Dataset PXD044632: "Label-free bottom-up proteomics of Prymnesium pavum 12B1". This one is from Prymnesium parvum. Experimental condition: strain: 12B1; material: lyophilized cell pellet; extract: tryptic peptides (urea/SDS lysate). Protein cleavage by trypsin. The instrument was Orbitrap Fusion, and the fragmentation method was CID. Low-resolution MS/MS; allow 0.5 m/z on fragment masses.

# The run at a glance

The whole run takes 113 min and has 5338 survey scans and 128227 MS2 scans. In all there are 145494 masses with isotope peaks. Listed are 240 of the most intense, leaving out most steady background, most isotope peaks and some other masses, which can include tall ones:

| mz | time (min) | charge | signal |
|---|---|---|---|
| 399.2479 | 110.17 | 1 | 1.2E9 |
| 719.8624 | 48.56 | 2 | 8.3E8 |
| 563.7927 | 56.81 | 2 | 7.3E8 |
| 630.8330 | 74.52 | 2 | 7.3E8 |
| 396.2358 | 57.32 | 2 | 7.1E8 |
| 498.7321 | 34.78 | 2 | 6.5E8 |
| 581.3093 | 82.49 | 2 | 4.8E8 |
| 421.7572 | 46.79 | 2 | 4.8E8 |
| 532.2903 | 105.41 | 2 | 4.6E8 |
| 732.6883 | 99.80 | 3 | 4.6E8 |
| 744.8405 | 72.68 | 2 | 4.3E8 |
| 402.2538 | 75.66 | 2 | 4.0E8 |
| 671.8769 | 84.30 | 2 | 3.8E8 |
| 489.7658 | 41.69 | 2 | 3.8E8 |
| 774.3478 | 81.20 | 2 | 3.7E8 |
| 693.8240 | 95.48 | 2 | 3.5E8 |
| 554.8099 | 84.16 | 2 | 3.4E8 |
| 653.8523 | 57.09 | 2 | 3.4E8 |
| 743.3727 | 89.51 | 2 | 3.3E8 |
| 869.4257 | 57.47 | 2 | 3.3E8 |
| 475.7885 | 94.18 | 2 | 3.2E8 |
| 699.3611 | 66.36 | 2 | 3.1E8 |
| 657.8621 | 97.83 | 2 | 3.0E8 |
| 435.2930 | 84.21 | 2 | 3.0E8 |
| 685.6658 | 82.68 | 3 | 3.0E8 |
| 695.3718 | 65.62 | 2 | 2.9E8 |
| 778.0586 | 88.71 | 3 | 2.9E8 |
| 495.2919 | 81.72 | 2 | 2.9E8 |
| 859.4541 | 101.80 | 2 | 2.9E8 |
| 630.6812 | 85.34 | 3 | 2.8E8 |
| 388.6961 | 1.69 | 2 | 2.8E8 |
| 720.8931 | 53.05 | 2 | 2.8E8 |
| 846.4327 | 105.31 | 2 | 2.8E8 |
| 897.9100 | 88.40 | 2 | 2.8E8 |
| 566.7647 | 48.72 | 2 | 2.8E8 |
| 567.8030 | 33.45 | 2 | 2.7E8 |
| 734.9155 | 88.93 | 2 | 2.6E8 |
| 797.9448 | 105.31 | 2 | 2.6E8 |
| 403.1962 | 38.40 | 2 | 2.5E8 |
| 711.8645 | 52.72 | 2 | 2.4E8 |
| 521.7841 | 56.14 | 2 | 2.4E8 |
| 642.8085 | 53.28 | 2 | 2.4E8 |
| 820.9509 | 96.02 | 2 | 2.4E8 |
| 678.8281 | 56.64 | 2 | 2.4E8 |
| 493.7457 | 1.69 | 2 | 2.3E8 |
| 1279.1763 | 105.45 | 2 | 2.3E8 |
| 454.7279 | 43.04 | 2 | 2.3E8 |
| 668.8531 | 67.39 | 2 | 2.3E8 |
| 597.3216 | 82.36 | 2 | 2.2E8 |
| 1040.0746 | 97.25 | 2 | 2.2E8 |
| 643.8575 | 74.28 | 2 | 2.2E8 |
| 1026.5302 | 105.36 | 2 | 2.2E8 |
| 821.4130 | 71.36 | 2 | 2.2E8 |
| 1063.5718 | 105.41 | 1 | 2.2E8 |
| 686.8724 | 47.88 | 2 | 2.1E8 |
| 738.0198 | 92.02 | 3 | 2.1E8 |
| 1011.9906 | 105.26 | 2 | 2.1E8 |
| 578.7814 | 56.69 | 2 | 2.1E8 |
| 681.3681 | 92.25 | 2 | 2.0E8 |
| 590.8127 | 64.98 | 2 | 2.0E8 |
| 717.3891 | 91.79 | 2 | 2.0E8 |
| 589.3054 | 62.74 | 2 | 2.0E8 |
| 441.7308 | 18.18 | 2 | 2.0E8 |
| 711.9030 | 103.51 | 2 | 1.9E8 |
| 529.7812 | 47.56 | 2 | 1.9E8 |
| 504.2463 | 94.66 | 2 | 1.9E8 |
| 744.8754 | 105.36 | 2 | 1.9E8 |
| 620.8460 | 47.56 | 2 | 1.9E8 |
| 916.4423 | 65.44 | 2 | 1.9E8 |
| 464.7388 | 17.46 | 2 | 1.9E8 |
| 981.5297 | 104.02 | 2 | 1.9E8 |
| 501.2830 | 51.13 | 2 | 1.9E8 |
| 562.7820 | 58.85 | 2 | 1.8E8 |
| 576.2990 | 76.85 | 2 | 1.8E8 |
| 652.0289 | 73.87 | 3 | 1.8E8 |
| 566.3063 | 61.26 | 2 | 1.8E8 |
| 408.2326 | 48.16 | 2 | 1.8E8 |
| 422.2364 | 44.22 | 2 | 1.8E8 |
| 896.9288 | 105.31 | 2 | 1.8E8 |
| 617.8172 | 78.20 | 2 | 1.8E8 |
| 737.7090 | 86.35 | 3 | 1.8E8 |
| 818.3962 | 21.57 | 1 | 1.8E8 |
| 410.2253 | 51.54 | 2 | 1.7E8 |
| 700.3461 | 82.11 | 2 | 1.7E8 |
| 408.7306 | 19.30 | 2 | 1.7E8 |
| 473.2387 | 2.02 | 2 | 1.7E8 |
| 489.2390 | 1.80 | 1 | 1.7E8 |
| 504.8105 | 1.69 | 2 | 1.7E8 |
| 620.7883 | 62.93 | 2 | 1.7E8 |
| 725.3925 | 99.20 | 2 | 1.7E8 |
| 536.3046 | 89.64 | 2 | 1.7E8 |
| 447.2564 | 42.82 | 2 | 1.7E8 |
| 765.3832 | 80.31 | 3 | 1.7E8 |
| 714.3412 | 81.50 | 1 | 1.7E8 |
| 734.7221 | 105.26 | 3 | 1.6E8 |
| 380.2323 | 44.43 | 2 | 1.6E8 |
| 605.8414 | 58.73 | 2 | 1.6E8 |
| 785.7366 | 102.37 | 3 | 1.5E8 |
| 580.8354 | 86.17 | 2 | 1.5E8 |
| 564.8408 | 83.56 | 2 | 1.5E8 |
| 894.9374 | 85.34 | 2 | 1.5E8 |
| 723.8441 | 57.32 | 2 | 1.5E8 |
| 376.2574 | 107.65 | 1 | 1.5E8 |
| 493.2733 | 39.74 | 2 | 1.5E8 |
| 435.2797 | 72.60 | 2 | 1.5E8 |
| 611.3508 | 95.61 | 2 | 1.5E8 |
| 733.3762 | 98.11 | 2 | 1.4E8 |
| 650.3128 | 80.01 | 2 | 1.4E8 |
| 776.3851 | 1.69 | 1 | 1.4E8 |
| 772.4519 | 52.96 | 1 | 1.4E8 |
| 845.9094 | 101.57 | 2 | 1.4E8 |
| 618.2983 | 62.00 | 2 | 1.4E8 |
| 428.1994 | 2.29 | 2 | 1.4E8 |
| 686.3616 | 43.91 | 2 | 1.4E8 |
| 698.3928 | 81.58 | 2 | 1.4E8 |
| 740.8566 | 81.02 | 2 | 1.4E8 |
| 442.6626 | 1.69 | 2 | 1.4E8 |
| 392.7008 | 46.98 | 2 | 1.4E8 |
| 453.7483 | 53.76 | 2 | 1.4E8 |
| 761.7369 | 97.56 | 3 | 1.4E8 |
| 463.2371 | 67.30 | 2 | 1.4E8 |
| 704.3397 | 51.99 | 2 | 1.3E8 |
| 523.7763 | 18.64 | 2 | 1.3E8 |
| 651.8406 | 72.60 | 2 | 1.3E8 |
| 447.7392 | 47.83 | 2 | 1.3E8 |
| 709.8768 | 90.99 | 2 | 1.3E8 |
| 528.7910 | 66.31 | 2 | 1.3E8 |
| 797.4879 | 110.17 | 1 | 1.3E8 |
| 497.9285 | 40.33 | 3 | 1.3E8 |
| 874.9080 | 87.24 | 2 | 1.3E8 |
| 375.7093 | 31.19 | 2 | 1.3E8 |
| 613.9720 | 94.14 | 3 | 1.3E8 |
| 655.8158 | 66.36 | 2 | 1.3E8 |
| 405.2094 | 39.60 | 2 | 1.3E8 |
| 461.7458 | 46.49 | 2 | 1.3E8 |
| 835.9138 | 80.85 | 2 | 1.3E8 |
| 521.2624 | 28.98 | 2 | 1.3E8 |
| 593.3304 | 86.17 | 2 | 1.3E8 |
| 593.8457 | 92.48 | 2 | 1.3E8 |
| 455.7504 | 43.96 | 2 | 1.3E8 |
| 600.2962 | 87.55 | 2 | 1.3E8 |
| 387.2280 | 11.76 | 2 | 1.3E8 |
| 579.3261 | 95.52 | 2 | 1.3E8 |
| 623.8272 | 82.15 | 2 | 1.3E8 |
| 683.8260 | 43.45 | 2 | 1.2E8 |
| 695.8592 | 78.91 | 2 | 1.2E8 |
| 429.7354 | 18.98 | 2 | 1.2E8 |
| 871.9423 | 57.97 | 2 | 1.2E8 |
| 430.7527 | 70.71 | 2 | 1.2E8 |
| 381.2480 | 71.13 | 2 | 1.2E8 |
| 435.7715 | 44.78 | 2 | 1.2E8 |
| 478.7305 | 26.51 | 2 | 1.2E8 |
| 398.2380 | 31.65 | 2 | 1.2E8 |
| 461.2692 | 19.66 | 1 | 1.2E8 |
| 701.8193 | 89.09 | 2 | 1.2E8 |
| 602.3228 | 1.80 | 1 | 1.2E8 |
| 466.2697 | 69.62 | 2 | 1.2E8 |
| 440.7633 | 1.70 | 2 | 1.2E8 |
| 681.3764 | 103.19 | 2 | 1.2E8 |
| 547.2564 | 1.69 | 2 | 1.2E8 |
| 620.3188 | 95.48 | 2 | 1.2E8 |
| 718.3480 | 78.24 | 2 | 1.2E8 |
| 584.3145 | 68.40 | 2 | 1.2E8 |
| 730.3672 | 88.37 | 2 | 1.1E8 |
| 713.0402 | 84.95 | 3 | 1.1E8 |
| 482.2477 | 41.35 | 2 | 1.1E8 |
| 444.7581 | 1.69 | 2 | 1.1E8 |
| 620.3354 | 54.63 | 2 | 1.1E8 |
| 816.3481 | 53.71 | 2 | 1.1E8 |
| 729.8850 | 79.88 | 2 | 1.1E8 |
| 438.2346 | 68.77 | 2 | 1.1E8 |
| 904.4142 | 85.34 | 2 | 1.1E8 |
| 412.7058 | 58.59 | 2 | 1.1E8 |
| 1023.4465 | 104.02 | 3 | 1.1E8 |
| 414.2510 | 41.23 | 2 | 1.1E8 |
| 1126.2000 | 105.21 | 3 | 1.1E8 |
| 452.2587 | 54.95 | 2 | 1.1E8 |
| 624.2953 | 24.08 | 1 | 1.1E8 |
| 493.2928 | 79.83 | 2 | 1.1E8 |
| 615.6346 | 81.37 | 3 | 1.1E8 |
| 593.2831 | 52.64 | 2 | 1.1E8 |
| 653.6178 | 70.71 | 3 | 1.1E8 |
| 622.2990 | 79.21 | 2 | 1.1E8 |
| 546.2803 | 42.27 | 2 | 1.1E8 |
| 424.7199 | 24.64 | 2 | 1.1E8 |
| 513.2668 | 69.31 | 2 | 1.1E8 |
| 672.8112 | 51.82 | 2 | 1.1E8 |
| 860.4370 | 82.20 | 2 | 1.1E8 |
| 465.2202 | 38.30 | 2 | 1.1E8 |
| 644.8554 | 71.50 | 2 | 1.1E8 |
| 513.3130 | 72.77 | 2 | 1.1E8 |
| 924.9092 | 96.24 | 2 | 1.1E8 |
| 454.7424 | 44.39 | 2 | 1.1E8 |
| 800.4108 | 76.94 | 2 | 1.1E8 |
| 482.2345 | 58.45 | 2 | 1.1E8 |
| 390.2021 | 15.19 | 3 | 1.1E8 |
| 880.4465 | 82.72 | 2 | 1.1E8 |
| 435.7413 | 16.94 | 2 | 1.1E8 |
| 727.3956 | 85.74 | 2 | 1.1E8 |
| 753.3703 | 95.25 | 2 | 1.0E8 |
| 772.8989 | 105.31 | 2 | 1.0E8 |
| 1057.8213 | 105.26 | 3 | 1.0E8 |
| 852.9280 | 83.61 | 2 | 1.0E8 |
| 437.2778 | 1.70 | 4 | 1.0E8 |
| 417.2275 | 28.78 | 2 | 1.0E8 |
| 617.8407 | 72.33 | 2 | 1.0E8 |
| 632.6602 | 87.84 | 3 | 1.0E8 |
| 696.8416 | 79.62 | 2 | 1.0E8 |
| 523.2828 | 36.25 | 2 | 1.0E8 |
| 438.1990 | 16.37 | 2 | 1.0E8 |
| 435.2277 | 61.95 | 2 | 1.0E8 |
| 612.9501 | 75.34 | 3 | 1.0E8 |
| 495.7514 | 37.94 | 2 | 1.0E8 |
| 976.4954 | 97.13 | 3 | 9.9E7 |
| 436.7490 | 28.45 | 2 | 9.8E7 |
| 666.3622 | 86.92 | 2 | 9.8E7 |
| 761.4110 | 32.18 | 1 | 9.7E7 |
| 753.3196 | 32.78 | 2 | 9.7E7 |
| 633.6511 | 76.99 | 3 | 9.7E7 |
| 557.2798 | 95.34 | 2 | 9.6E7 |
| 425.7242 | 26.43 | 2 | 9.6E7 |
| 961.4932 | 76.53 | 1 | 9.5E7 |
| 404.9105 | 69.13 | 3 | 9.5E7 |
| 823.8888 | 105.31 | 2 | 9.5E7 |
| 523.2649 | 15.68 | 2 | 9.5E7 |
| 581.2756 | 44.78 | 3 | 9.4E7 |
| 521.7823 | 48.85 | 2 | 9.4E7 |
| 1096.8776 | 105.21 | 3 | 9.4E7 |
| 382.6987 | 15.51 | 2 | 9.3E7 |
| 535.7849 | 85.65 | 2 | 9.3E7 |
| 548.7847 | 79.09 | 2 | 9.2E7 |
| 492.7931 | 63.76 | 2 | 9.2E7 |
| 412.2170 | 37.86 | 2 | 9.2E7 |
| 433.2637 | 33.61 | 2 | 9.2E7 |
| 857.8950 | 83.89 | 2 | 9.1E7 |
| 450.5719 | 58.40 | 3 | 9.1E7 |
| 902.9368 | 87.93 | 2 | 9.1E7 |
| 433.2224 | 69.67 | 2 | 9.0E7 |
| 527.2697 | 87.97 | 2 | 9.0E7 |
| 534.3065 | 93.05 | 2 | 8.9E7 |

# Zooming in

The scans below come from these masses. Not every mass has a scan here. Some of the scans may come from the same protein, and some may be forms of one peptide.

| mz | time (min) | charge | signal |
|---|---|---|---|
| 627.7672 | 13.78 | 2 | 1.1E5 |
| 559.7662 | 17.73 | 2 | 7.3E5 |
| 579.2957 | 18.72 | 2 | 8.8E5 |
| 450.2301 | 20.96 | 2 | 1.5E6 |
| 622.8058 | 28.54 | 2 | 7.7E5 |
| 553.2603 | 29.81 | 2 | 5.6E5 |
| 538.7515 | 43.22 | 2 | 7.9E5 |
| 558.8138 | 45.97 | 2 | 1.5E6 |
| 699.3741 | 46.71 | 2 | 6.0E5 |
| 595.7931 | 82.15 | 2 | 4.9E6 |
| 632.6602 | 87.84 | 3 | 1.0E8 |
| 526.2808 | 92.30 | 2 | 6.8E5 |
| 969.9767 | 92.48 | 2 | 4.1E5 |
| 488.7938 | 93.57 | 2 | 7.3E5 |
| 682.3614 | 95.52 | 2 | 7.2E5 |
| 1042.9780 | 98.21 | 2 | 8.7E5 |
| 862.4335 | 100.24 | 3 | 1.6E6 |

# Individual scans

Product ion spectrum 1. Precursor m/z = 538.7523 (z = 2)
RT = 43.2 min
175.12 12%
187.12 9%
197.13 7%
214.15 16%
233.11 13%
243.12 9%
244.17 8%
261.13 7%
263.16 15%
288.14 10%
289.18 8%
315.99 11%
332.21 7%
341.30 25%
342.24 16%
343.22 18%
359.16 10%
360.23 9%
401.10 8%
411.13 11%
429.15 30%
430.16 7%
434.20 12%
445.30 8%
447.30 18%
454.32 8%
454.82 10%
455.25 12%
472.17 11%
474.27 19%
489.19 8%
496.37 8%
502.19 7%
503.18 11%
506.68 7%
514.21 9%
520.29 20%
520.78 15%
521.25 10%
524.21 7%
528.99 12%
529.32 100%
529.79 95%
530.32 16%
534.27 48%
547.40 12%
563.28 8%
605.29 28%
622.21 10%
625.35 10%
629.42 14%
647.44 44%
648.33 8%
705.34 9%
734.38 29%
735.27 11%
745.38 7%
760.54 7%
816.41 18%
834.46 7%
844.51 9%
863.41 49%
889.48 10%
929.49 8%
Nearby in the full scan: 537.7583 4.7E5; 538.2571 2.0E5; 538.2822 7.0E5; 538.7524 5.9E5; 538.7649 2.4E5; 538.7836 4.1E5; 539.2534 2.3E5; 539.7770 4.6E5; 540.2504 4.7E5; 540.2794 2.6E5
Explained peaks:
y1	175.12
b2-NH3	197.13
b2	214.15
y2	288.14
y3-H2O	341.30
b3	343.22
y3	359.16
b4-H2O	454.32
b4-NH3	455.25
b4	472.17
y4	474.27
y8^2+	489.19
p-H2O^2+	529.32
y5	605.29
y6	734.38
y6 isotope	735.27
y7	863.41
Suggested sequence: VNEEMDAIR - 0.99

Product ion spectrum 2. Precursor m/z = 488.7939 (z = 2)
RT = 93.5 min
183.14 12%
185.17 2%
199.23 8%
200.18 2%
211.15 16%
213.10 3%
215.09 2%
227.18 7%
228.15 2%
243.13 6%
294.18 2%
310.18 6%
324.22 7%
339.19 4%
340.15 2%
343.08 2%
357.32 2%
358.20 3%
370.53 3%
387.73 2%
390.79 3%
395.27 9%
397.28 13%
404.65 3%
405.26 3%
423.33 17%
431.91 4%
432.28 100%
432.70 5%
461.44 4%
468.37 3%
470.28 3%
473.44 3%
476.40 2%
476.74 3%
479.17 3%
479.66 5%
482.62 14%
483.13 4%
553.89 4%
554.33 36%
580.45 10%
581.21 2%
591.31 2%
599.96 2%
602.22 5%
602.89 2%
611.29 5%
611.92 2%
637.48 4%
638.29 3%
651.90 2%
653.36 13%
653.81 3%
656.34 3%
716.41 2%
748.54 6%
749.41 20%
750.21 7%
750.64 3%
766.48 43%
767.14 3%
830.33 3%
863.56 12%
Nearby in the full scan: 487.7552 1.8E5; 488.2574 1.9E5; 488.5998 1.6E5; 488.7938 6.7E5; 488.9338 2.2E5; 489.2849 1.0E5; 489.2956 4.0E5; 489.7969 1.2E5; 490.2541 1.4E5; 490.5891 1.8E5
Explained peaks:
a2	183.14
b2	211.15
y2	294.18
b3	324.22
a4	395.27
b4-H2O	405.26
b4	423.33
y7^2+	432.28
y4	554.33
y5	653.36
y6-NH3	749.41
y6-NH3 isotope	750.21
y6	766.48
y7	863.56
Suggested sequence: LPLVPYFK - 0.99

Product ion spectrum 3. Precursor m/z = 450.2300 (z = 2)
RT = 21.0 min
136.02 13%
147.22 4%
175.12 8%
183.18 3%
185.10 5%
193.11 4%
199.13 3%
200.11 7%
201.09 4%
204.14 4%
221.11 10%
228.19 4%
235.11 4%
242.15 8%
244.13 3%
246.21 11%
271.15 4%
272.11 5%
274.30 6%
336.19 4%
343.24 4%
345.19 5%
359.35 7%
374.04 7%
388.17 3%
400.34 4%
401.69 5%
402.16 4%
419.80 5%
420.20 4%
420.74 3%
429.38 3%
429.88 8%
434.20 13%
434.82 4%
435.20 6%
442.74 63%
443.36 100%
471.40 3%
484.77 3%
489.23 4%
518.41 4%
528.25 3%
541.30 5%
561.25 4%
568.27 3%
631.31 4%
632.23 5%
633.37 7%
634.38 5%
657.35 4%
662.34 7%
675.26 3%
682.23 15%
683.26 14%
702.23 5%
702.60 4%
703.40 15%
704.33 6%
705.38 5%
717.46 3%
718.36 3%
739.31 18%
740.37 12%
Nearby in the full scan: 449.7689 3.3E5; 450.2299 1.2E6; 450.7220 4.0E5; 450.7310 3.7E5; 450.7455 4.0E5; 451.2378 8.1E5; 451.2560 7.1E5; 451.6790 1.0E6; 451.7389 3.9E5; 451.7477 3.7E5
Explained peaks:
y1	175.12
y2-H2O	228.19
y2	246.21
y4	388.17
y6	632.23
y7	703.40
y7 isotope	704.33
Suggested sequence: VPADEAAAR - 0.80; alternatively other - 0.20

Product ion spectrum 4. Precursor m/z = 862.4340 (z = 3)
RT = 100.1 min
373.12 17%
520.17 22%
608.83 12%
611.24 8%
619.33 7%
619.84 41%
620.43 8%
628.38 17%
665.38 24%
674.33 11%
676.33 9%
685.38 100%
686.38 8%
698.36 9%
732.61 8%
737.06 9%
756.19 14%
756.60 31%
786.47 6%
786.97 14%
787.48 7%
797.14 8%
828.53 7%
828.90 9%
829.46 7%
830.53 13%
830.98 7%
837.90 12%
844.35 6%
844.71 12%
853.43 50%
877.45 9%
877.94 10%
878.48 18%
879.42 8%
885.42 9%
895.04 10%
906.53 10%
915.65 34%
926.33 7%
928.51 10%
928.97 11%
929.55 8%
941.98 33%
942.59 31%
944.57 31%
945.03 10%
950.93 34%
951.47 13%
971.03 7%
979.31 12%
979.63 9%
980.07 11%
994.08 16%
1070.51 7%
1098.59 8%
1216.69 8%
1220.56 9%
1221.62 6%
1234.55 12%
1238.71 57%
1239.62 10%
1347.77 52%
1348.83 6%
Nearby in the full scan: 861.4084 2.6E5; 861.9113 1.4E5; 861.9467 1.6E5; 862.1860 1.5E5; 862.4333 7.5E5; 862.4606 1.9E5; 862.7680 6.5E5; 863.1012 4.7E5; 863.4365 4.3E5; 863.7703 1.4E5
Explained peaks:
y12^2+	619.84
y6	628.38
b11-H2O^2+	665.38
b11^2+	674.33
y13^2+	676.33
y7	685.38
y7 isotope	686.38
y8	756.60
b15-H2O^2+	906.53
b15^2+	915.65
b16-H2O^2+	941.98
y9	942.59
b16^2+	950.93
b17^2+	979.63
y10	1070.51
b10-H2O	1216.69
b10	1234.55
y12	1238.71
y12 isotope	1239.62
b11	1347.77
b11 isotope	1348.83
Suggested sequence: ETLFRDEELTLPAQWAGPQNAAK - 0.90

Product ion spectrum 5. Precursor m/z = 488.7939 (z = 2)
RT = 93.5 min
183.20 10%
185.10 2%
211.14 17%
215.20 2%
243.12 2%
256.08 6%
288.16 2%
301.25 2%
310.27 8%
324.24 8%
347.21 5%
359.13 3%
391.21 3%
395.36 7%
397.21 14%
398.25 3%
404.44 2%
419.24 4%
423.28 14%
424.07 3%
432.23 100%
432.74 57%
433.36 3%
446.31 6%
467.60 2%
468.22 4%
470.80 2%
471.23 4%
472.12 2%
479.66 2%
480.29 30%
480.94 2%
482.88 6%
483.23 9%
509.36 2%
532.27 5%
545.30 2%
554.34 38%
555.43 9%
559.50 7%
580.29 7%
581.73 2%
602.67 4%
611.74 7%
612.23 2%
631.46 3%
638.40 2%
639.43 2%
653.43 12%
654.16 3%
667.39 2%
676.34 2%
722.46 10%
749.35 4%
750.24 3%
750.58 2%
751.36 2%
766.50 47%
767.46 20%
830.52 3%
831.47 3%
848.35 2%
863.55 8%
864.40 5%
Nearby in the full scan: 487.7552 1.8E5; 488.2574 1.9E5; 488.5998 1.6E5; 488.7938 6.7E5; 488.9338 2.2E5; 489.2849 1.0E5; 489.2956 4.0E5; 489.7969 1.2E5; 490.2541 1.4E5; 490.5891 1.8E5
Same precursor as scan 2 and at about the same time. The peaks in common include scan 2's b2, b3, b4, y4, y5, y6, y7 and y7^2+.
Explained peaks:
a2	183.20
b2	211.14
b3	324.24
a4	395.36
b4	423.28
y7^2+	432.23
p-H2O^2+	480.29
y4	554.34
y4 isotope	555.43
y5	653.43
y6	766.50
y6 isotope	767.46
b7	830.52
y7	863.55
y7 isotope	864.40
Suggested sequence: LPLVPYFK - 0.98

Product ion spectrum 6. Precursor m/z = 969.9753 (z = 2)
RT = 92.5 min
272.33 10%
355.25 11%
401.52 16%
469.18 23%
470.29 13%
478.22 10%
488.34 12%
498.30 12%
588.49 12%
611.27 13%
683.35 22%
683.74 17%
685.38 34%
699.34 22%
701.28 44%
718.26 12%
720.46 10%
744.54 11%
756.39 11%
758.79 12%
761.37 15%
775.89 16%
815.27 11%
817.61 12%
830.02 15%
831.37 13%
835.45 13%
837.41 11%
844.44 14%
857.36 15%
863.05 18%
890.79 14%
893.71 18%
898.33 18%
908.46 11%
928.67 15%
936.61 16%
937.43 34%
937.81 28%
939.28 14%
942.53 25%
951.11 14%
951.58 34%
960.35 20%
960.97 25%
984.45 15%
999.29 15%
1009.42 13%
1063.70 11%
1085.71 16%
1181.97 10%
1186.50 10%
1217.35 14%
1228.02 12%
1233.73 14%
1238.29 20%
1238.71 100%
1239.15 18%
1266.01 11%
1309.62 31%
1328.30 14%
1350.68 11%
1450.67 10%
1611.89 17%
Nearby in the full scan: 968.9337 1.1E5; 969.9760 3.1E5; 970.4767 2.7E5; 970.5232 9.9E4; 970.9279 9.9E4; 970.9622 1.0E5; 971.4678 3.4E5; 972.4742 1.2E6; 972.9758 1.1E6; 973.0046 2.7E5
Compared with scan 4, this peptide measures about 646.34 Da lighter. Recurring here: scan 4's y7, y8, y9 and y12. Moved by the same mass: scan 4's b10 to 588.49 (b5 here), b11 to 701.28 (b6 here).
Explained peaks:
b4-H2O	469.18
b5	588.49
b6-H2O	683.35
y7	685.38
b6	701.28
y8	756.39
y9	942.53
p-H2O^2+	960.97
y12	1238.71
Suggested sequence: DEELTLPAQWAGPQNAAK - 0.90

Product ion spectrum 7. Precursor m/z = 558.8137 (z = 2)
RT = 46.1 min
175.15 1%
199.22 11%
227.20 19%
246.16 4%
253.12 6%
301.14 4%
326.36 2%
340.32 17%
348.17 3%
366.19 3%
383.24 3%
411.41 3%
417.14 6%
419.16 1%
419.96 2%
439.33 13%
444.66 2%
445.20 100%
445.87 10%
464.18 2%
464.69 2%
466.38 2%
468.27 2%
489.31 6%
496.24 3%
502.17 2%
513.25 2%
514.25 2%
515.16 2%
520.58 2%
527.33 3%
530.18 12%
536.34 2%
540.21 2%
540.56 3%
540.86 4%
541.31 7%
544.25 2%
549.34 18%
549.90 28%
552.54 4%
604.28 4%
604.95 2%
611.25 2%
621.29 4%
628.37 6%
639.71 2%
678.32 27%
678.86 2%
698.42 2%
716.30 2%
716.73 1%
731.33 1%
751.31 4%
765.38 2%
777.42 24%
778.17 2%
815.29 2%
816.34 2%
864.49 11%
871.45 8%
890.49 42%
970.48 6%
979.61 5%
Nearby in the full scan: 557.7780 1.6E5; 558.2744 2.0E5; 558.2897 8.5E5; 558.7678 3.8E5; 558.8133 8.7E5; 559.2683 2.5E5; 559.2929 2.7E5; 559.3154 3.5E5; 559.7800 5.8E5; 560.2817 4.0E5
Explained peaks:
a2	199.22
b2	227.20
b3	340.32
a4	411.41
b4	439.33
y9^2+	445.87
y5-NH3	489.31
b5	496.24
p-H2O^2+	549.90
y6-NH3	604.28
y6	621.29
y7	678.32
b7	698.42
y8	777.42
y9	890.49
b10	970.48
Suggested sequence: IIIVGDSNTGK - 0.99

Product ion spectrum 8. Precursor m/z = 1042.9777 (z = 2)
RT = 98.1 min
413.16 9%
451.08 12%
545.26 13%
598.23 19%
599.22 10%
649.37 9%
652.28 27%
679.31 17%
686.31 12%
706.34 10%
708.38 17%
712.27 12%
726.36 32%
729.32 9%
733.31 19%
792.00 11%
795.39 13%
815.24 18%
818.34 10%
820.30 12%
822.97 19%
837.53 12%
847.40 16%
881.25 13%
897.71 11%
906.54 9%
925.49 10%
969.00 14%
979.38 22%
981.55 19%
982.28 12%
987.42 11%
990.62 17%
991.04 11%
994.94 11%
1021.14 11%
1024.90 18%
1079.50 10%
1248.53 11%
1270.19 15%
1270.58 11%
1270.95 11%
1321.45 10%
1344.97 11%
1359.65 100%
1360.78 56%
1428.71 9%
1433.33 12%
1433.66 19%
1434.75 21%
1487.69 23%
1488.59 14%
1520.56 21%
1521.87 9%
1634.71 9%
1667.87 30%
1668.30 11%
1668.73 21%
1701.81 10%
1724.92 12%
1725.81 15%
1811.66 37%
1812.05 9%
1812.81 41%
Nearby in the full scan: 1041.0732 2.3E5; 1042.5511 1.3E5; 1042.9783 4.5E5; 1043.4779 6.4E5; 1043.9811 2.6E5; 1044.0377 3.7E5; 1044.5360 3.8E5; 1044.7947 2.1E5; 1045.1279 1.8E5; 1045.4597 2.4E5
Explained peaks:
b4	451.08
b5	598.23
b5 isotope	599.22
y7	652.28
b6-H2O	708.38
b6	726.36
a7	795.39
y8	815.24
b16^2+	906.54
b18^2+ or y18-H2O^2+	990.62
b11	1270.58
y13	1359.65
y13 isotope	1360.78
b12	1433.66
b12 isotope	1434.75
y14	1487.69
y14 isotope	1488.59
b13	1520.56
y15	1634.71
b14	1667.87
b15	1724.92
b15 isotope	1725.81
b16	1811.66
Suggested sequence: SEYAFKPGLNYYSFGSPAS - 0.99

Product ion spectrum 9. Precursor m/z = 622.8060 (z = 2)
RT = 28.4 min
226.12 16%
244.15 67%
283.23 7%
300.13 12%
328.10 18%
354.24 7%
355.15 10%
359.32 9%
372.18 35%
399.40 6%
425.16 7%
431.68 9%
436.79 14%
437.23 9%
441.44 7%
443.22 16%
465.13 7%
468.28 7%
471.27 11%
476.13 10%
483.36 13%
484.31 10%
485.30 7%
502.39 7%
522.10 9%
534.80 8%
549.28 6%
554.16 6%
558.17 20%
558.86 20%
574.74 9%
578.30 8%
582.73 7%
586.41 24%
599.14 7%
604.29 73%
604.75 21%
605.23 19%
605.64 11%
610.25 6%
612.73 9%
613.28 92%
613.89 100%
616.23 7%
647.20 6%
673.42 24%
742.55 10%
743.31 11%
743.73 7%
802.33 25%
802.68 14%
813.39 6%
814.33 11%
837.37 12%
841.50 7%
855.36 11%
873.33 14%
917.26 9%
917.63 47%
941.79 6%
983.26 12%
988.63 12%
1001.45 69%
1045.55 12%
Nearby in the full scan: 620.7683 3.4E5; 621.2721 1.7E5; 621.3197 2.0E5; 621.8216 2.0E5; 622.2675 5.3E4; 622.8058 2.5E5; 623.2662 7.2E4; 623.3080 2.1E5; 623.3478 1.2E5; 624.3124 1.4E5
Explained peaks:
y2-H2O	226.12
y2	244.15
a5	300.13
b5	328.10
y3-H2O	354.24
y3-NH3	355.15
y3	372.18
b6-H2O	425.16
b6	443.22
y4-NH3	468.28
b7-H2O	554.16
y11^2+	558.86
y5	586.41
p-H2O^2+	613.89
y6	673.42
y7	802.33
b10-H2O	855.36
b10	873.33
y8	917.63
y9	988.63
b11	1001.45
y10	1045.55
Suggested sequence: AGAGADESTLQPK - 0.99

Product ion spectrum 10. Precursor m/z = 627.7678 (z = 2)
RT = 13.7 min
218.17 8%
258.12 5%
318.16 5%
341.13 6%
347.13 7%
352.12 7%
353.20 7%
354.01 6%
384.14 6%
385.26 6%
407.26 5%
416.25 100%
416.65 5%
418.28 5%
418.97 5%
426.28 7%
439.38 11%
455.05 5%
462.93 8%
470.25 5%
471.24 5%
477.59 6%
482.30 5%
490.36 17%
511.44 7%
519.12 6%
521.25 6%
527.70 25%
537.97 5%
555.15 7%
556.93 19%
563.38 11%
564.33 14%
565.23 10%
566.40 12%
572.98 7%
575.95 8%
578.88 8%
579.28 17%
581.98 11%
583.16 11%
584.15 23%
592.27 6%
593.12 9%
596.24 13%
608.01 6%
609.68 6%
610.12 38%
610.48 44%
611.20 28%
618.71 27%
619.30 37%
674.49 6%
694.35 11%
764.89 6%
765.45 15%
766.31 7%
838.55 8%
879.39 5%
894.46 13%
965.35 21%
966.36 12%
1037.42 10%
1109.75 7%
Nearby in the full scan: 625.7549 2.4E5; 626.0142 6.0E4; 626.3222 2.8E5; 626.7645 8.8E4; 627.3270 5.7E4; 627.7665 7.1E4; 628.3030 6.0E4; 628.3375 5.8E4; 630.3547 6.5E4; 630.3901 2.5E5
Explained peaks:
y2	218.17
y3	347.13
y4	418.28
b5	490.36
y10^2+	556.93
y11^2+	592.27
p-H2O^2+	618.71
y6	694.35
y7	765.45
y7 isotope	766.31
y8	894.46
y9	965.35
y9 isotope	966.36
b10	1037.42
Suggested sequence: AAM[Oxidation]AEAM[Oxidation]EAEAK - 0.99

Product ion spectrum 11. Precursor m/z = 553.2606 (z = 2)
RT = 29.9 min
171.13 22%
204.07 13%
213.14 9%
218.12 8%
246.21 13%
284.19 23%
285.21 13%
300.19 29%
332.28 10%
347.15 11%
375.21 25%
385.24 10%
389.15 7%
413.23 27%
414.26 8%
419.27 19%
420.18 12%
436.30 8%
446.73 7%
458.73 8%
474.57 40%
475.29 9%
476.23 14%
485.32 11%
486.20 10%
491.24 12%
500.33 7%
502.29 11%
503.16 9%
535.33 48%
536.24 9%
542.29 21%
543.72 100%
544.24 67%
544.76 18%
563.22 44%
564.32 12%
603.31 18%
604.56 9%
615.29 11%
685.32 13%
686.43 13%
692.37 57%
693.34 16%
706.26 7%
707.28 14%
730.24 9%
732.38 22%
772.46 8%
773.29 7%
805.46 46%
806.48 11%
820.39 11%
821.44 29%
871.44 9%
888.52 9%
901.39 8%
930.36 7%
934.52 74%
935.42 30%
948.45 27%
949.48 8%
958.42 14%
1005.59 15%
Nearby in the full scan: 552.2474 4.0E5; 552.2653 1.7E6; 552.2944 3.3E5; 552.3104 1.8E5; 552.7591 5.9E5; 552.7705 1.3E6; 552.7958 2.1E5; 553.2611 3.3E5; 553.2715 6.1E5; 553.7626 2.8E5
Explained peaks:
y2	246.21
y3	375.21
y8^2+	474.57
b5	502.29
p-H2O^2+	543.72
y5	603.31
b7	730.24
y6	732.38
y8	948.45
y8 isotope	949.48
Suggested sequence: GVSEEEVEAR as its M+1 isotope - 0.98

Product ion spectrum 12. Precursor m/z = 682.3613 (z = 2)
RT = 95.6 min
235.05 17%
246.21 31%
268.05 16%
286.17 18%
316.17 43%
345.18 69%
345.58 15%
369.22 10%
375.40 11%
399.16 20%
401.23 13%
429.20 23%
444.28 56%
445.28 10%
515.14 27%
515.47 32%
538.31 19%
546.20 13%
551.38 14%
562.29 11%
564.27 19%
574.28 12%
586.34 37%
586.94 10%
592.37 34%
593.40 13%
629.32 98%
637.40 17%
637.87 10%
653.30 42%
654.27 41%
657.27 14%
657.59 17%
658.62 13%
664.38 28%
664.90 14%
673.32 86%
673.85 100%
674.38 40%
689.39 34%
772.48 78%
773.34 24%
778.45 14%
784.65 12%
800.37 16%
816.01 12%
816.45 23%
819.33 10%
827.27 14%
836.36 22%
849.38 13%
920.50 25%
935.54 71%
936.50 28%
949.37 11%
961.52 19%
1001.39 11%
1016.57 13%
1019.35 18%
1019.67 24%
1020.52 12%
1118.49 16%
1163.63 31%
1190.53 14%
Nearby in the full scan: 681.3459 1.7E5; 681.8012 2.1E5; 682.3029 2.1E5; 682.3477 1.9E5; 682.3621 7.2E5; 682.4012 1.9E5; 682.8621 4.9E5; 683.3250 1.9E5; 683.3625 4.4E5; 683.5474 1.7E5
Explained peaks:
y2	246.21
b3	316.17
y3	345.18
a4	401.23
b4	429.20
y4	444.28
y4 isotope	445.28
y5	515.47
a5	564.27
b5-H2O	574.28
y6	586.34
b5	592.37
b5 isotope	593.40
p-H2O^2+	673.85
b6-H2O	689.39
y8	772.48
y8 isotope	773.34
b7	778.45
b8	849.38
b9	920.50
y9	935.54
y9 isotope	936.50
b10	1019.67
b10 isotope	1020.52
b11	1118.49
y11	1163.63
Suggested sequence: SLDLYDAAAVVAR - 0.99

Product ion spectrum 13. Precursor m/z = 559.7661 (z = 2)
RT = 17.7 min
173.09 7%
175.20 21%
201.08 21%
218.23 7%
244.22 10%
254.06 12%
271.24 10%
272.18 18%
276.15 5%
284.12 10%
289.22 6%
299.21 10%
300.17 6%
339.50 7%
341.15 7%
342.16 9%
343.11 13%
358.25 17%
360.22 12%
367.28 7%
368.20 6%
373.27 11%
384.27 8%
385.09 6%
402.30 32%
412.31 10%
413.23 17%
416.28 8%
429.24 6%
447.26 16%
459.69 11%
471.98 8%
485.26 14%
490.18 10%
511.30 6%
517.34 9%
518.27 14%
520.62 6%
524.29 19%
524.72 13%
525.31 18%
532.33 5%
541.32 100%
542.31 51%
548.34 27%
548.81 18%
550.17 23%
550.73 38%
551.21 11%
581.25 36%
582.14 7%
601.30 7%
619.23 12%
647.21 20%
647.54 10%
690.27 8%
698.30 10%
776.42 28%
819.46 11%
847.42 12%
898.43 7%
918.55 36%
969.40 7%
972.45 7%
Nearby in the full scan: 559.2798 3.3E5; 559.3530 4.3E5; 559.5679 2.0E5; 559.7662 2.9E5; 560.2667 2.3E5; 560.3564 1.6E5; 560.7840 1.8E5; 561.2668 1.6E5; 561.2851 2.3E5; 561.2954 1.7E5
Explained peaks:
a2	173.09
b2	201.08
y2	218.23
a3	244.22
b3-H2O	254.06
y3-H2O	271.24
b3 or y3-NH3	272.18
y3	289.22
y4-H2O	342.16
b4	343.11
y4	360.22
y5-H2O	429.24
y5	447.26
y10^2+	459.69
y6	518.27
y11^2+	524.29
p-H2O^2+	550.73
b6	601.30
y7	647.21
y8	776.42
y9	847.42
y10	918.55
b11	972.45
Suggested sequence: AEAAEEASAAAK - 0.99

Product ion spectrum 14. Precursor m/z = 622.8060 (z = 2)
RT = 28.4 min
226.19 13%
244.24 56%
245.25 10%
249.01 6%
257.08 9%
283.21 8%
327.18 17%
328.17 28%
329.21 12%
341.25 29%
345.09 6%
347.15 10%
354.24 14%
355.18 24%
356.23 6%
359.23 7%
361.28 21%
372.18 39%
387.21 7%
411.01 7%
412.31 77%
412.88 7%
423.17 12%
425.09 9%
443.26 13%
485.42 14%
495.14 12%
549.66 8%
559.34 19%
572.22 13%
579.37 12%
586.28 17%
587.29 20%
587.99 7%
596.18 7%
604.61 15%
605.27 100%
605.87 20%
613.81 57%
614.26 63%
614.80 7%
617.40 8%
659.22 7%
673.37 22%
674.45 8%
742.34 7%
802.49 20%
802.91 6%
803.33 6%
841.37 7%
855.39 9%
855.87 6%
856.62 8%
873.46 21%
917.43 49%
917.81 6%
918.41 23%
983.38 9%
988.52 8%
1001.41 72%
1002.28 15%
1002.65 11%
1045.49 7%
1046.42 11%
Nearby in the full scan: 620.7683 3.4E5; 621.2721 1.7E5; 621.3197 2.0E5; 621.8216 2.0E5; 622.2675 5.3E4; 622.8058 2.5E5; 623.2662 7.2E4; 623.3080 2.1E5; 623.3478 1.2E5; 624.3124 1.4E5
Same precursor as scan 9 and at about the same time. Shared peaks include that scan's y2, y3, y5, y6, y7, y8, y9 and y10.
Explained peaks:
y2-H2O	226.19
y2	244.24
b4	257.08
b5	328.17
y3-H2O	354.24
y3-NH3	355.18
y3-NH3 isotope	356.23
y3	372.18
b6-H2O	425.09
b6	443.26
y4	485.42
b7	572.22
y5	586.28
y12^2+	587.29
p-H2O^2+	614.26
b8	659.22
y6	673.37
y6 isotope	674.45
b9-H2O	742.34
y7	802.49
b10-H2O	855.39
b10	873.46
y8	917.43
b11-H2O	983.38
y9	988.52
b11	1001.41
b11 isotope	1002.28
y10	1045.49
Suggested sequence: AGAGADESTLQPK - 0.99

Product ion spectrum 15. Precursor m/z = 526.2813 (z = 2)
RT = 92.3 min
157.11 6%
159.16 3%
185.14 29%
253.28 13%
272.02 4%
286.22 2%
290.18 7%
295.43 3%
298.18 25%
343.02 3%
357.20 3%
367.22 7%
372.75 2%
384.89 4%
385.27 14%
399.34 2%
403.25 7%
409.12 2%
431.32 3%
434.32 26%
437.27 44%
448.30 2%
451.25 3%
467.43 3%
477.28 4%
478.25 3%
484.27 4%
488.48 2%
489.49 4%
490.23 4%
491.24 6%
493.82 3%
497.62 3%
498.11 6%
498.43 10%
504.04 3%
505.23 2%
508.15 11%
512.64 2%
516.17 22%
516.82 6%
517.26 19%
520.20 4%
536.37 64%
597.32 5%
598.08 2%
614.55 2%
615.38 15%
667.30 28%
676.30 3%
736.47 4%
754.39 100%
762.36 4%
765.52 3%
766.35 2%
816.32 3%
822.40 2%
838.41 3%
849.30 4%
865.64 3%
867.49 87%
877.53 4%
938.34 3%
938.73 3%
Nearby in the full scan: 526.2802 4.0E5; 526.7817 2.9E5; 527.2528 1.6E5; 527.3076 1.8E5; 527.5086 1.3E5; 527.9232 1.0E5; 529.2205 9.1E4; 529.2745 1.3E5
Explained peaks:
b2	185.14
y2	290.18
b3	298.18
b4-H2O	367.22
b4	385.27
y7^2+	434.32
y3	437.27
b5-H2O	498.43
b5	516.17
y4	536.37
b6-H2O	597.32
b6	615.38
y5	667.30
y6-H2O	736.47
y6	754.39
b7	762.36
y7	867.49
b8	877.53
Suggested sequence: LAISMVFDR - 0.99

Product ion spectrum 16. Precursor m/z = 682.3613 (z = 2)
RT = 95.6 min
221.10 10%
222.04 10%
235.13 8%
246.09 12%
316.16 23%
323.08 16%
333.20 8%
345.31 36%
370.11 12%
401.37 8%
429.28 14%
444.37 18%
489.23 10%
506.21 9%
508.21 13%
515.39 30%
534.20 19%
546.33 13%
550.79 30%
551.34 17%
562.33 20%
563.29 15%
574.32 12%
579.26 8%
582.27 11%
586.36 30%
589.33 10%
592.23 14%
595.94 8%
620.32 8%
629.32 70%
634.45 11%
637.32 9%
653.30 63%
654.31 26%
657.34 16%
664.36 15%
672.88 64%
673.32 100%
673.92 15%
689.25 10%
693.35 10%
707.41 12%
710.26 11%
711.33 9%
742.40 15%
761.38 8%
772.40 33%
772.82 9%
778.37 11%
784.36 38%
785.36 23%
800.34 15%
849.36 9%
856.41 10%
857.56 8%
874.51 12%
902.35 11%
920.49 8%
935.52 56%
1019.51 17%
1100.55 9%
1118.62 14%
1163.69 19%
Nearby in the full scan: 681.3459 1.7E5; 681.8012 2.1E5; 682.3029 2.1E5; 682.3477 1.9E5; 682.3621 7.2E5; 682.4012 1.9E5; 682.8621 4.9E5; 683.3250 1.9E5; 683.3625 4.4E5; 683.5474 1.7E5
The same precursor as scan 12 and at about the same time. Shared peaks include that scan's y2, y3, y4, y5, y6, y8, y9 and y11.
Explained peaks:
y2	246.09
b3	316.16
y3	345.31
b4	429.28
y4	444.37
y5	515.39
b5-H2O	574.32
y6	586.36
b5	592.23
y7	657.34
p-H2O^2+	673.32
b6-H2O	689.25
b6	707.41
y8	772.40
b7	778.37
b8	849.36
b9-H2O	902.35
b9	920.49
y9	935.52
b10	1019.51
b11-H2O	1100.55
b11	1118.62
y11	1163.69
Suggested sequence: SLDLYDAAAVVAR - 0.99

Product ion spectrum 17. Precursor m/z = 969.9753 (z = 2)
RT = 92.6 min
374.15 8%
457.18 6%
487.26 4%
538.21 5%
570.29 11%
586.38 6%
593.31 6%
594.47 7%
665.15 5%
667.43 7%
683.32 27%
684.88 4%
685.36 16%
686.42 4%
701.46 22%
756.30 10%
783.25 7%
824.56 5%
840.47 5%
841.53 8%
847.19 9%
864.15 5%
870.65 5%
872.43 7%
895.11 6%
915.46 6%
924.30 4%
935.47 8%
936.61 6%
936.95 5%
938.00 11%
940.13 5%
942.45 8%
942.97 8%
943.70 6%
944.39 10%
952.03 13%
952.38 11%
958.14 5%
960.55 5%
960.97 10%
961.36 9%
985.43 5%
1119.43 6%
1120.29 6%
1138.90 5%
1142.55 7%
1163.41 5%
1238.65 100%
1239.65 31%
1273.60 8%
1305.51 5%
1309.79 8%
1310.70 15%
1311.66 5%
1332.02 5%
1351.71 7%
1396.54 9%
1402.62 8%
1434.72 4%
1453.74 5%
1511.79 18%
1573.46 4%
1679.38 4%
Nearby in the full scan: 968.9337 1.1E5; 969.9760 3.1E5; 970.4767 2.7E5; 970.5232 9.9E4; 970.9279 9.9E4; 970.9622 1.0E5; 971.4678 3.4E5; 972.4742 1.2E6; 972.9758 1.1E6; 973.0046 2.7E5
The same precursor as scan 6 and at about the same time. The peaks in common include scan 6's b6, y7, y8, y9 and y12.
Explained peaks:
b3	374.15
b4	487.26
b5-H2O	570.29
y7-H2O	667.43
b6-H2O	683.32
y7	685.36
y7 isotope	686.42
b6	701.46
y8	756.30
a8	841.53
y9	942.45
p-H2O^2+	960.97
y12	1238.65
y12 isotope	1239.65
y13	1351.71
y14-H2O	1434.72
Suggested sequence: DEELTLPAQWAGPQNAAK - 0.90

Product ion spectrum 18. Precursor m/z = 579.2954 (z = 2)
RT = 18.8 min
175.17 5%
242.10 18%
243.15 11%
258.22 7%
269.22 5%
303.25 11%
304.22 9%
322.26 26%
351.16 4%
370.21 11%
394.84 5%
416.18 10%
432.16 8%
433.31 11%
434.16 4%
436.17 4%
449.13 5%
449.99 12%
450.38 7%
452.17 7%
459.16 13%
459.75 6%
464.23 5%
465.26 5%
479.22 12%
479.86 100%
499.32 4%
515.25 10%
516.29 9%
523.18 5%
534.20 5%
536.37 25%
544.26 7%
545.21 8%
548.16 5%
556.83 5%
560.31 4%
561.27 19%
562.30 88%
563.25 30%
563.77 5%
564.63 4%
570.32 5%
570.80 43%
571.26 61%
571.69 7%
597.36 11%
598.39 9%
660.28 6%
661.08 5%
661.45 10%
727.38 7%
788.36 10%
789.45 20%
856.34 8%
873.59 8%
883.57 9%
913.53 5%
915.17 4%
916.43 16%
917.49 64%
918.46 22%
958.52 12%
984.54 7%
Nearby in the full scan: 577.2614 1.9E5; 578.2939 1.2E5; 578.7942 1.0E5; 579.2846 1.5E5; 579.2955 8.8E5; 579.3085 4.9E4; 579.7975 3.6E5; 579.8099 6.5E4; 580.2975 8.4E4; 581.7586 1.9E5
Explained peaks:
y1	175.17
b2	242.10
y2	303.25
b3	370.21
y6^2+	394.84
y3	432.16
y4-NH3	544.26
y4	561.27
p-H2O^2+	570.32
p-NH3^2+	571.26
b5	597.36
y5	660.28
y6	788.36
y7	916.43
Suggested sequence: LQQQVEEQR - 0.99

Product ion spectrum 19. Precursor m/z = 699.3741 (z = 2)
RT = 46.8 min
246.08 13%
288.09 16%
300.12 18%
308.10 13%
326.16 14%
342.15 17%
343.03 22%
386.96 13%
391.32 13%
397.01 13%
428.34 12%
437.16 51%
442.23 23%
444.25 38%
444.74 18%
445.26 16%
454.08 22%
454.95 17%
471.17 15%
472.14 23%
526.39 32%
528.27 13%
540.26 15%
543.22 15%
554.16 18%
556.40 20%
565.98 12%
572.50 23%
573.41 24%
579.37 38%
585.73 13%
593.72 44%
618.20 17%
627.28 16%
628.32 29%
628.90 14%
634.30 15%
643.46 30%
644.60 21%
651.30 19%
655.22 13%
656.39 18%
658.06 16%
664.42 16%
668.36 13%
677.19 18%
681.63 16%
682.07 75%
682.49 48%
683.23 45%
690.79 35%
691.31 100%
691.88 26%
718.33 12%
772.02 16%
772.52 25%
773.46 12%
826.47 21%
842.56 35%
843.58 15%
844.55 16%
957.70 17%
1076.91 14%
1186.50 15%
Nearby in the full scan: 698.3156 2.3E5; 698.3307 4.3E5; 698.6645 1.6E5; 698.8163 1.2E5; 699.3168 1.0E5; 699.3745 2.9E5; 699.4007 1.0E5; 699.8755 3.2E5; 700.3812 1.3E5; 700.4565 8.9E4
Explained peaks:
y2	288.09
a3	300.12
b5	442.23
y4	444.25
a6	528.27
b6	556.40
y5	572.50
y12^2+	593.72
b7	627.28
y6	643.46
p-H2O^2+	690.79
p-NH3^2+	691.31
b9	826.47
y8	842.56
y8 isotope	843.58
Suggested sequence: IVDGGNAQAQGVLR - 0.99

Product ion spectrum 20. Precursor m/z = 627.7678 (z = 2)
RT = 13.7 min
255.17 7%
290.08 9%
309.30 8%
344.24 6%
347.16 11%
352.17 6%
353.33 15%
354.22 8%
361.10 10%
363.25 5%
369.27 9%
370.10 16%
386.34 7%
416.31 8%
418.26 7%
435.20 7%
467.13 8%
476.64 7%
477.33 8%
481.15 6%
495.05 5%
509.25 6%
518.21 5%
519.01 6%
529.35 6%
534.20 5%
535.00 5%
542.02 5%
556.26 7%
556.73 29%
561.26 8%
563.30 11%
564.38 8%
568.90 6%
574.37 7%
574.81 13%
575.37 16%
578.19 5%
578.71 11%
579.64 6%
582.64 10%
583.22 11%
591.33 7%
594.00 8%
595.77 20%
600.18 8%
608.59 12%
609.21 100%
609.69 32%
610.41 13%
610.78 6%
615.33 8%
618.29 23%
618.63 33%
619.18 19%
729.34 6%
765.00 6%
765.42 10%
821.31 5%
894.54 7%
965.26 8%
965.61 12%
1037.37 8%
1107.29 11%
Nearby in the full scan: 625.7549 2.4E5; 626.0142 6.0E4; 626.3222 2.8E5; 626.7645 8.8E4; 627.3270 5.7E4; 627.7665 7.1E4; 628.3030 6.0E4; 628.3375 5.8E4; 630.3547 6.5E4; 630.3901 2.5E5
Same precursor as scan 10 and at about the same time. Recurring here: that scan's b10, y3, y4, y7 and y10^2+.
Explained peaks:
b3	290.08
y3	347.16
b4	361.10
y4	418.26
y10^2+	556.73
b6	561.26
y11-H2O^2+	583.22
p-H2O^2+	618.63
y7	765.42
b10	1037.37
Suggested sequence: AAM[Oxidation]AEAM[Oxidation]EAEAK - 0.99

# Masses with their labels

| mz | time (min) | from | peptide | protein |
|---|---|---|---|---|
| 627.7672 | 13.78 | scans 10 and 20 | AAM[Oxidation]AEAM[Oxidation]EAEAK | Uncharacterized protein (A0AB34J362) |
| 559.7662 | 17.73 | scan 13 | AEAAEEASAAAK | Uncharacterized protein (A0AB34J362) |
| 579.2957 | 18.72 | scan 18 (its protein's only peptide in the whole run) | LQQQVEEQR | EF-hand domain-containing protein (A0AB34K5J3) (rests on one peptide) |
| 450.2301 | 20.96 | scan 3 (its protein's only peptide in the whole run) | VPADEAAAR (uncertain) | EF-hand domain-containing protein (A0AB34K069), if the peptide is right (rests on one peptide) |
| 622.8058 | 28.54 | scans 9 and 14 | AGAGADESTLQPK | Uncharacterized protein (A0AB34J2V3) |
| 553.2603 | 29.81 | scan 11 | GVSEEEVEAR as its M+1 isotope | Uncharacterized protein (A0AB34J362) |
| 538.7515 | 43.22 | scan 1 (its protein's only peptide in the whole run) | VNEEMDAIR | Uncharacterized protein (A0AB34JQ69) (rests on one peptide) |
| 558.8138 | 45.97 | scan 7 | IIIVGDSNTGK | Uncharacterized protein (A0AB34J362) |
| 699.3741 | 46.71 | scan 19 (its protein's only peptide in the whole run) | IVDGGNAQAQGVLR | PDZ domain-containing protein (A0AB34JW19) (rests on one peptide) |
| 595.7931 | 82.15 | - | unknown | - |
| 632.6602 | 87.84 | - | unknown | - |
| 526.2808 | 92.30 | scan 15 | LAISMVFDR | Uncharacterized protein (A0AB34IZZ9) |
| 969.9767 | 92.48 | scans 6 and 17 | DEELTLPAQWAGPQNAAK | Uncharacterized protein (A0AB34IZZ9) |
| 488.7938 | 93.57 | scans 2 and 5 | LPLVPYFK | Uncharacterized protein (A0AB34IZZ9) |
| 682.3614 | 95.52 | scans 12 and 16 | SLDLYDAAAVVAR | Uncharacterized protein (A0AB34J2V3) |
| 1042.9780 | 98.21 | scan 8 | SEYAFKPGLNYYSFGSPAS | Glutathione peroxidase (A0AB34K4C0) |
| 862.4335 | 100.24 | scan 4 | ETLFRDEELTLPAQWAGPQNAAK | Uncharacterized protein (A0AB34IZZ9) |

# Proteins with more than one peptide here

- Scans 2, 4, 5, 6, 15 and 17: 4 peptides of Uncharacterized protein (AB1Y20_006829, A0AB34IZZ9). These scans cover residues 10-41 and 115-122 of its 300 residues.
- Scans 7, 10, 11, 13 and 20: 4 peptides of Uncharacterized protein (AB1Y20_006950, A0AB34J362). These scans cover residues 303-314, 466-477, 697-707 and 819-828 of its 888 residues.
- Scans 9, 12, 14 and 16: 2 peptides of Uncharacterized protein (AB1Y20_004974, A0AB34J2V3). These scans cover residues 158-170 and 213-225 of its 439 residues.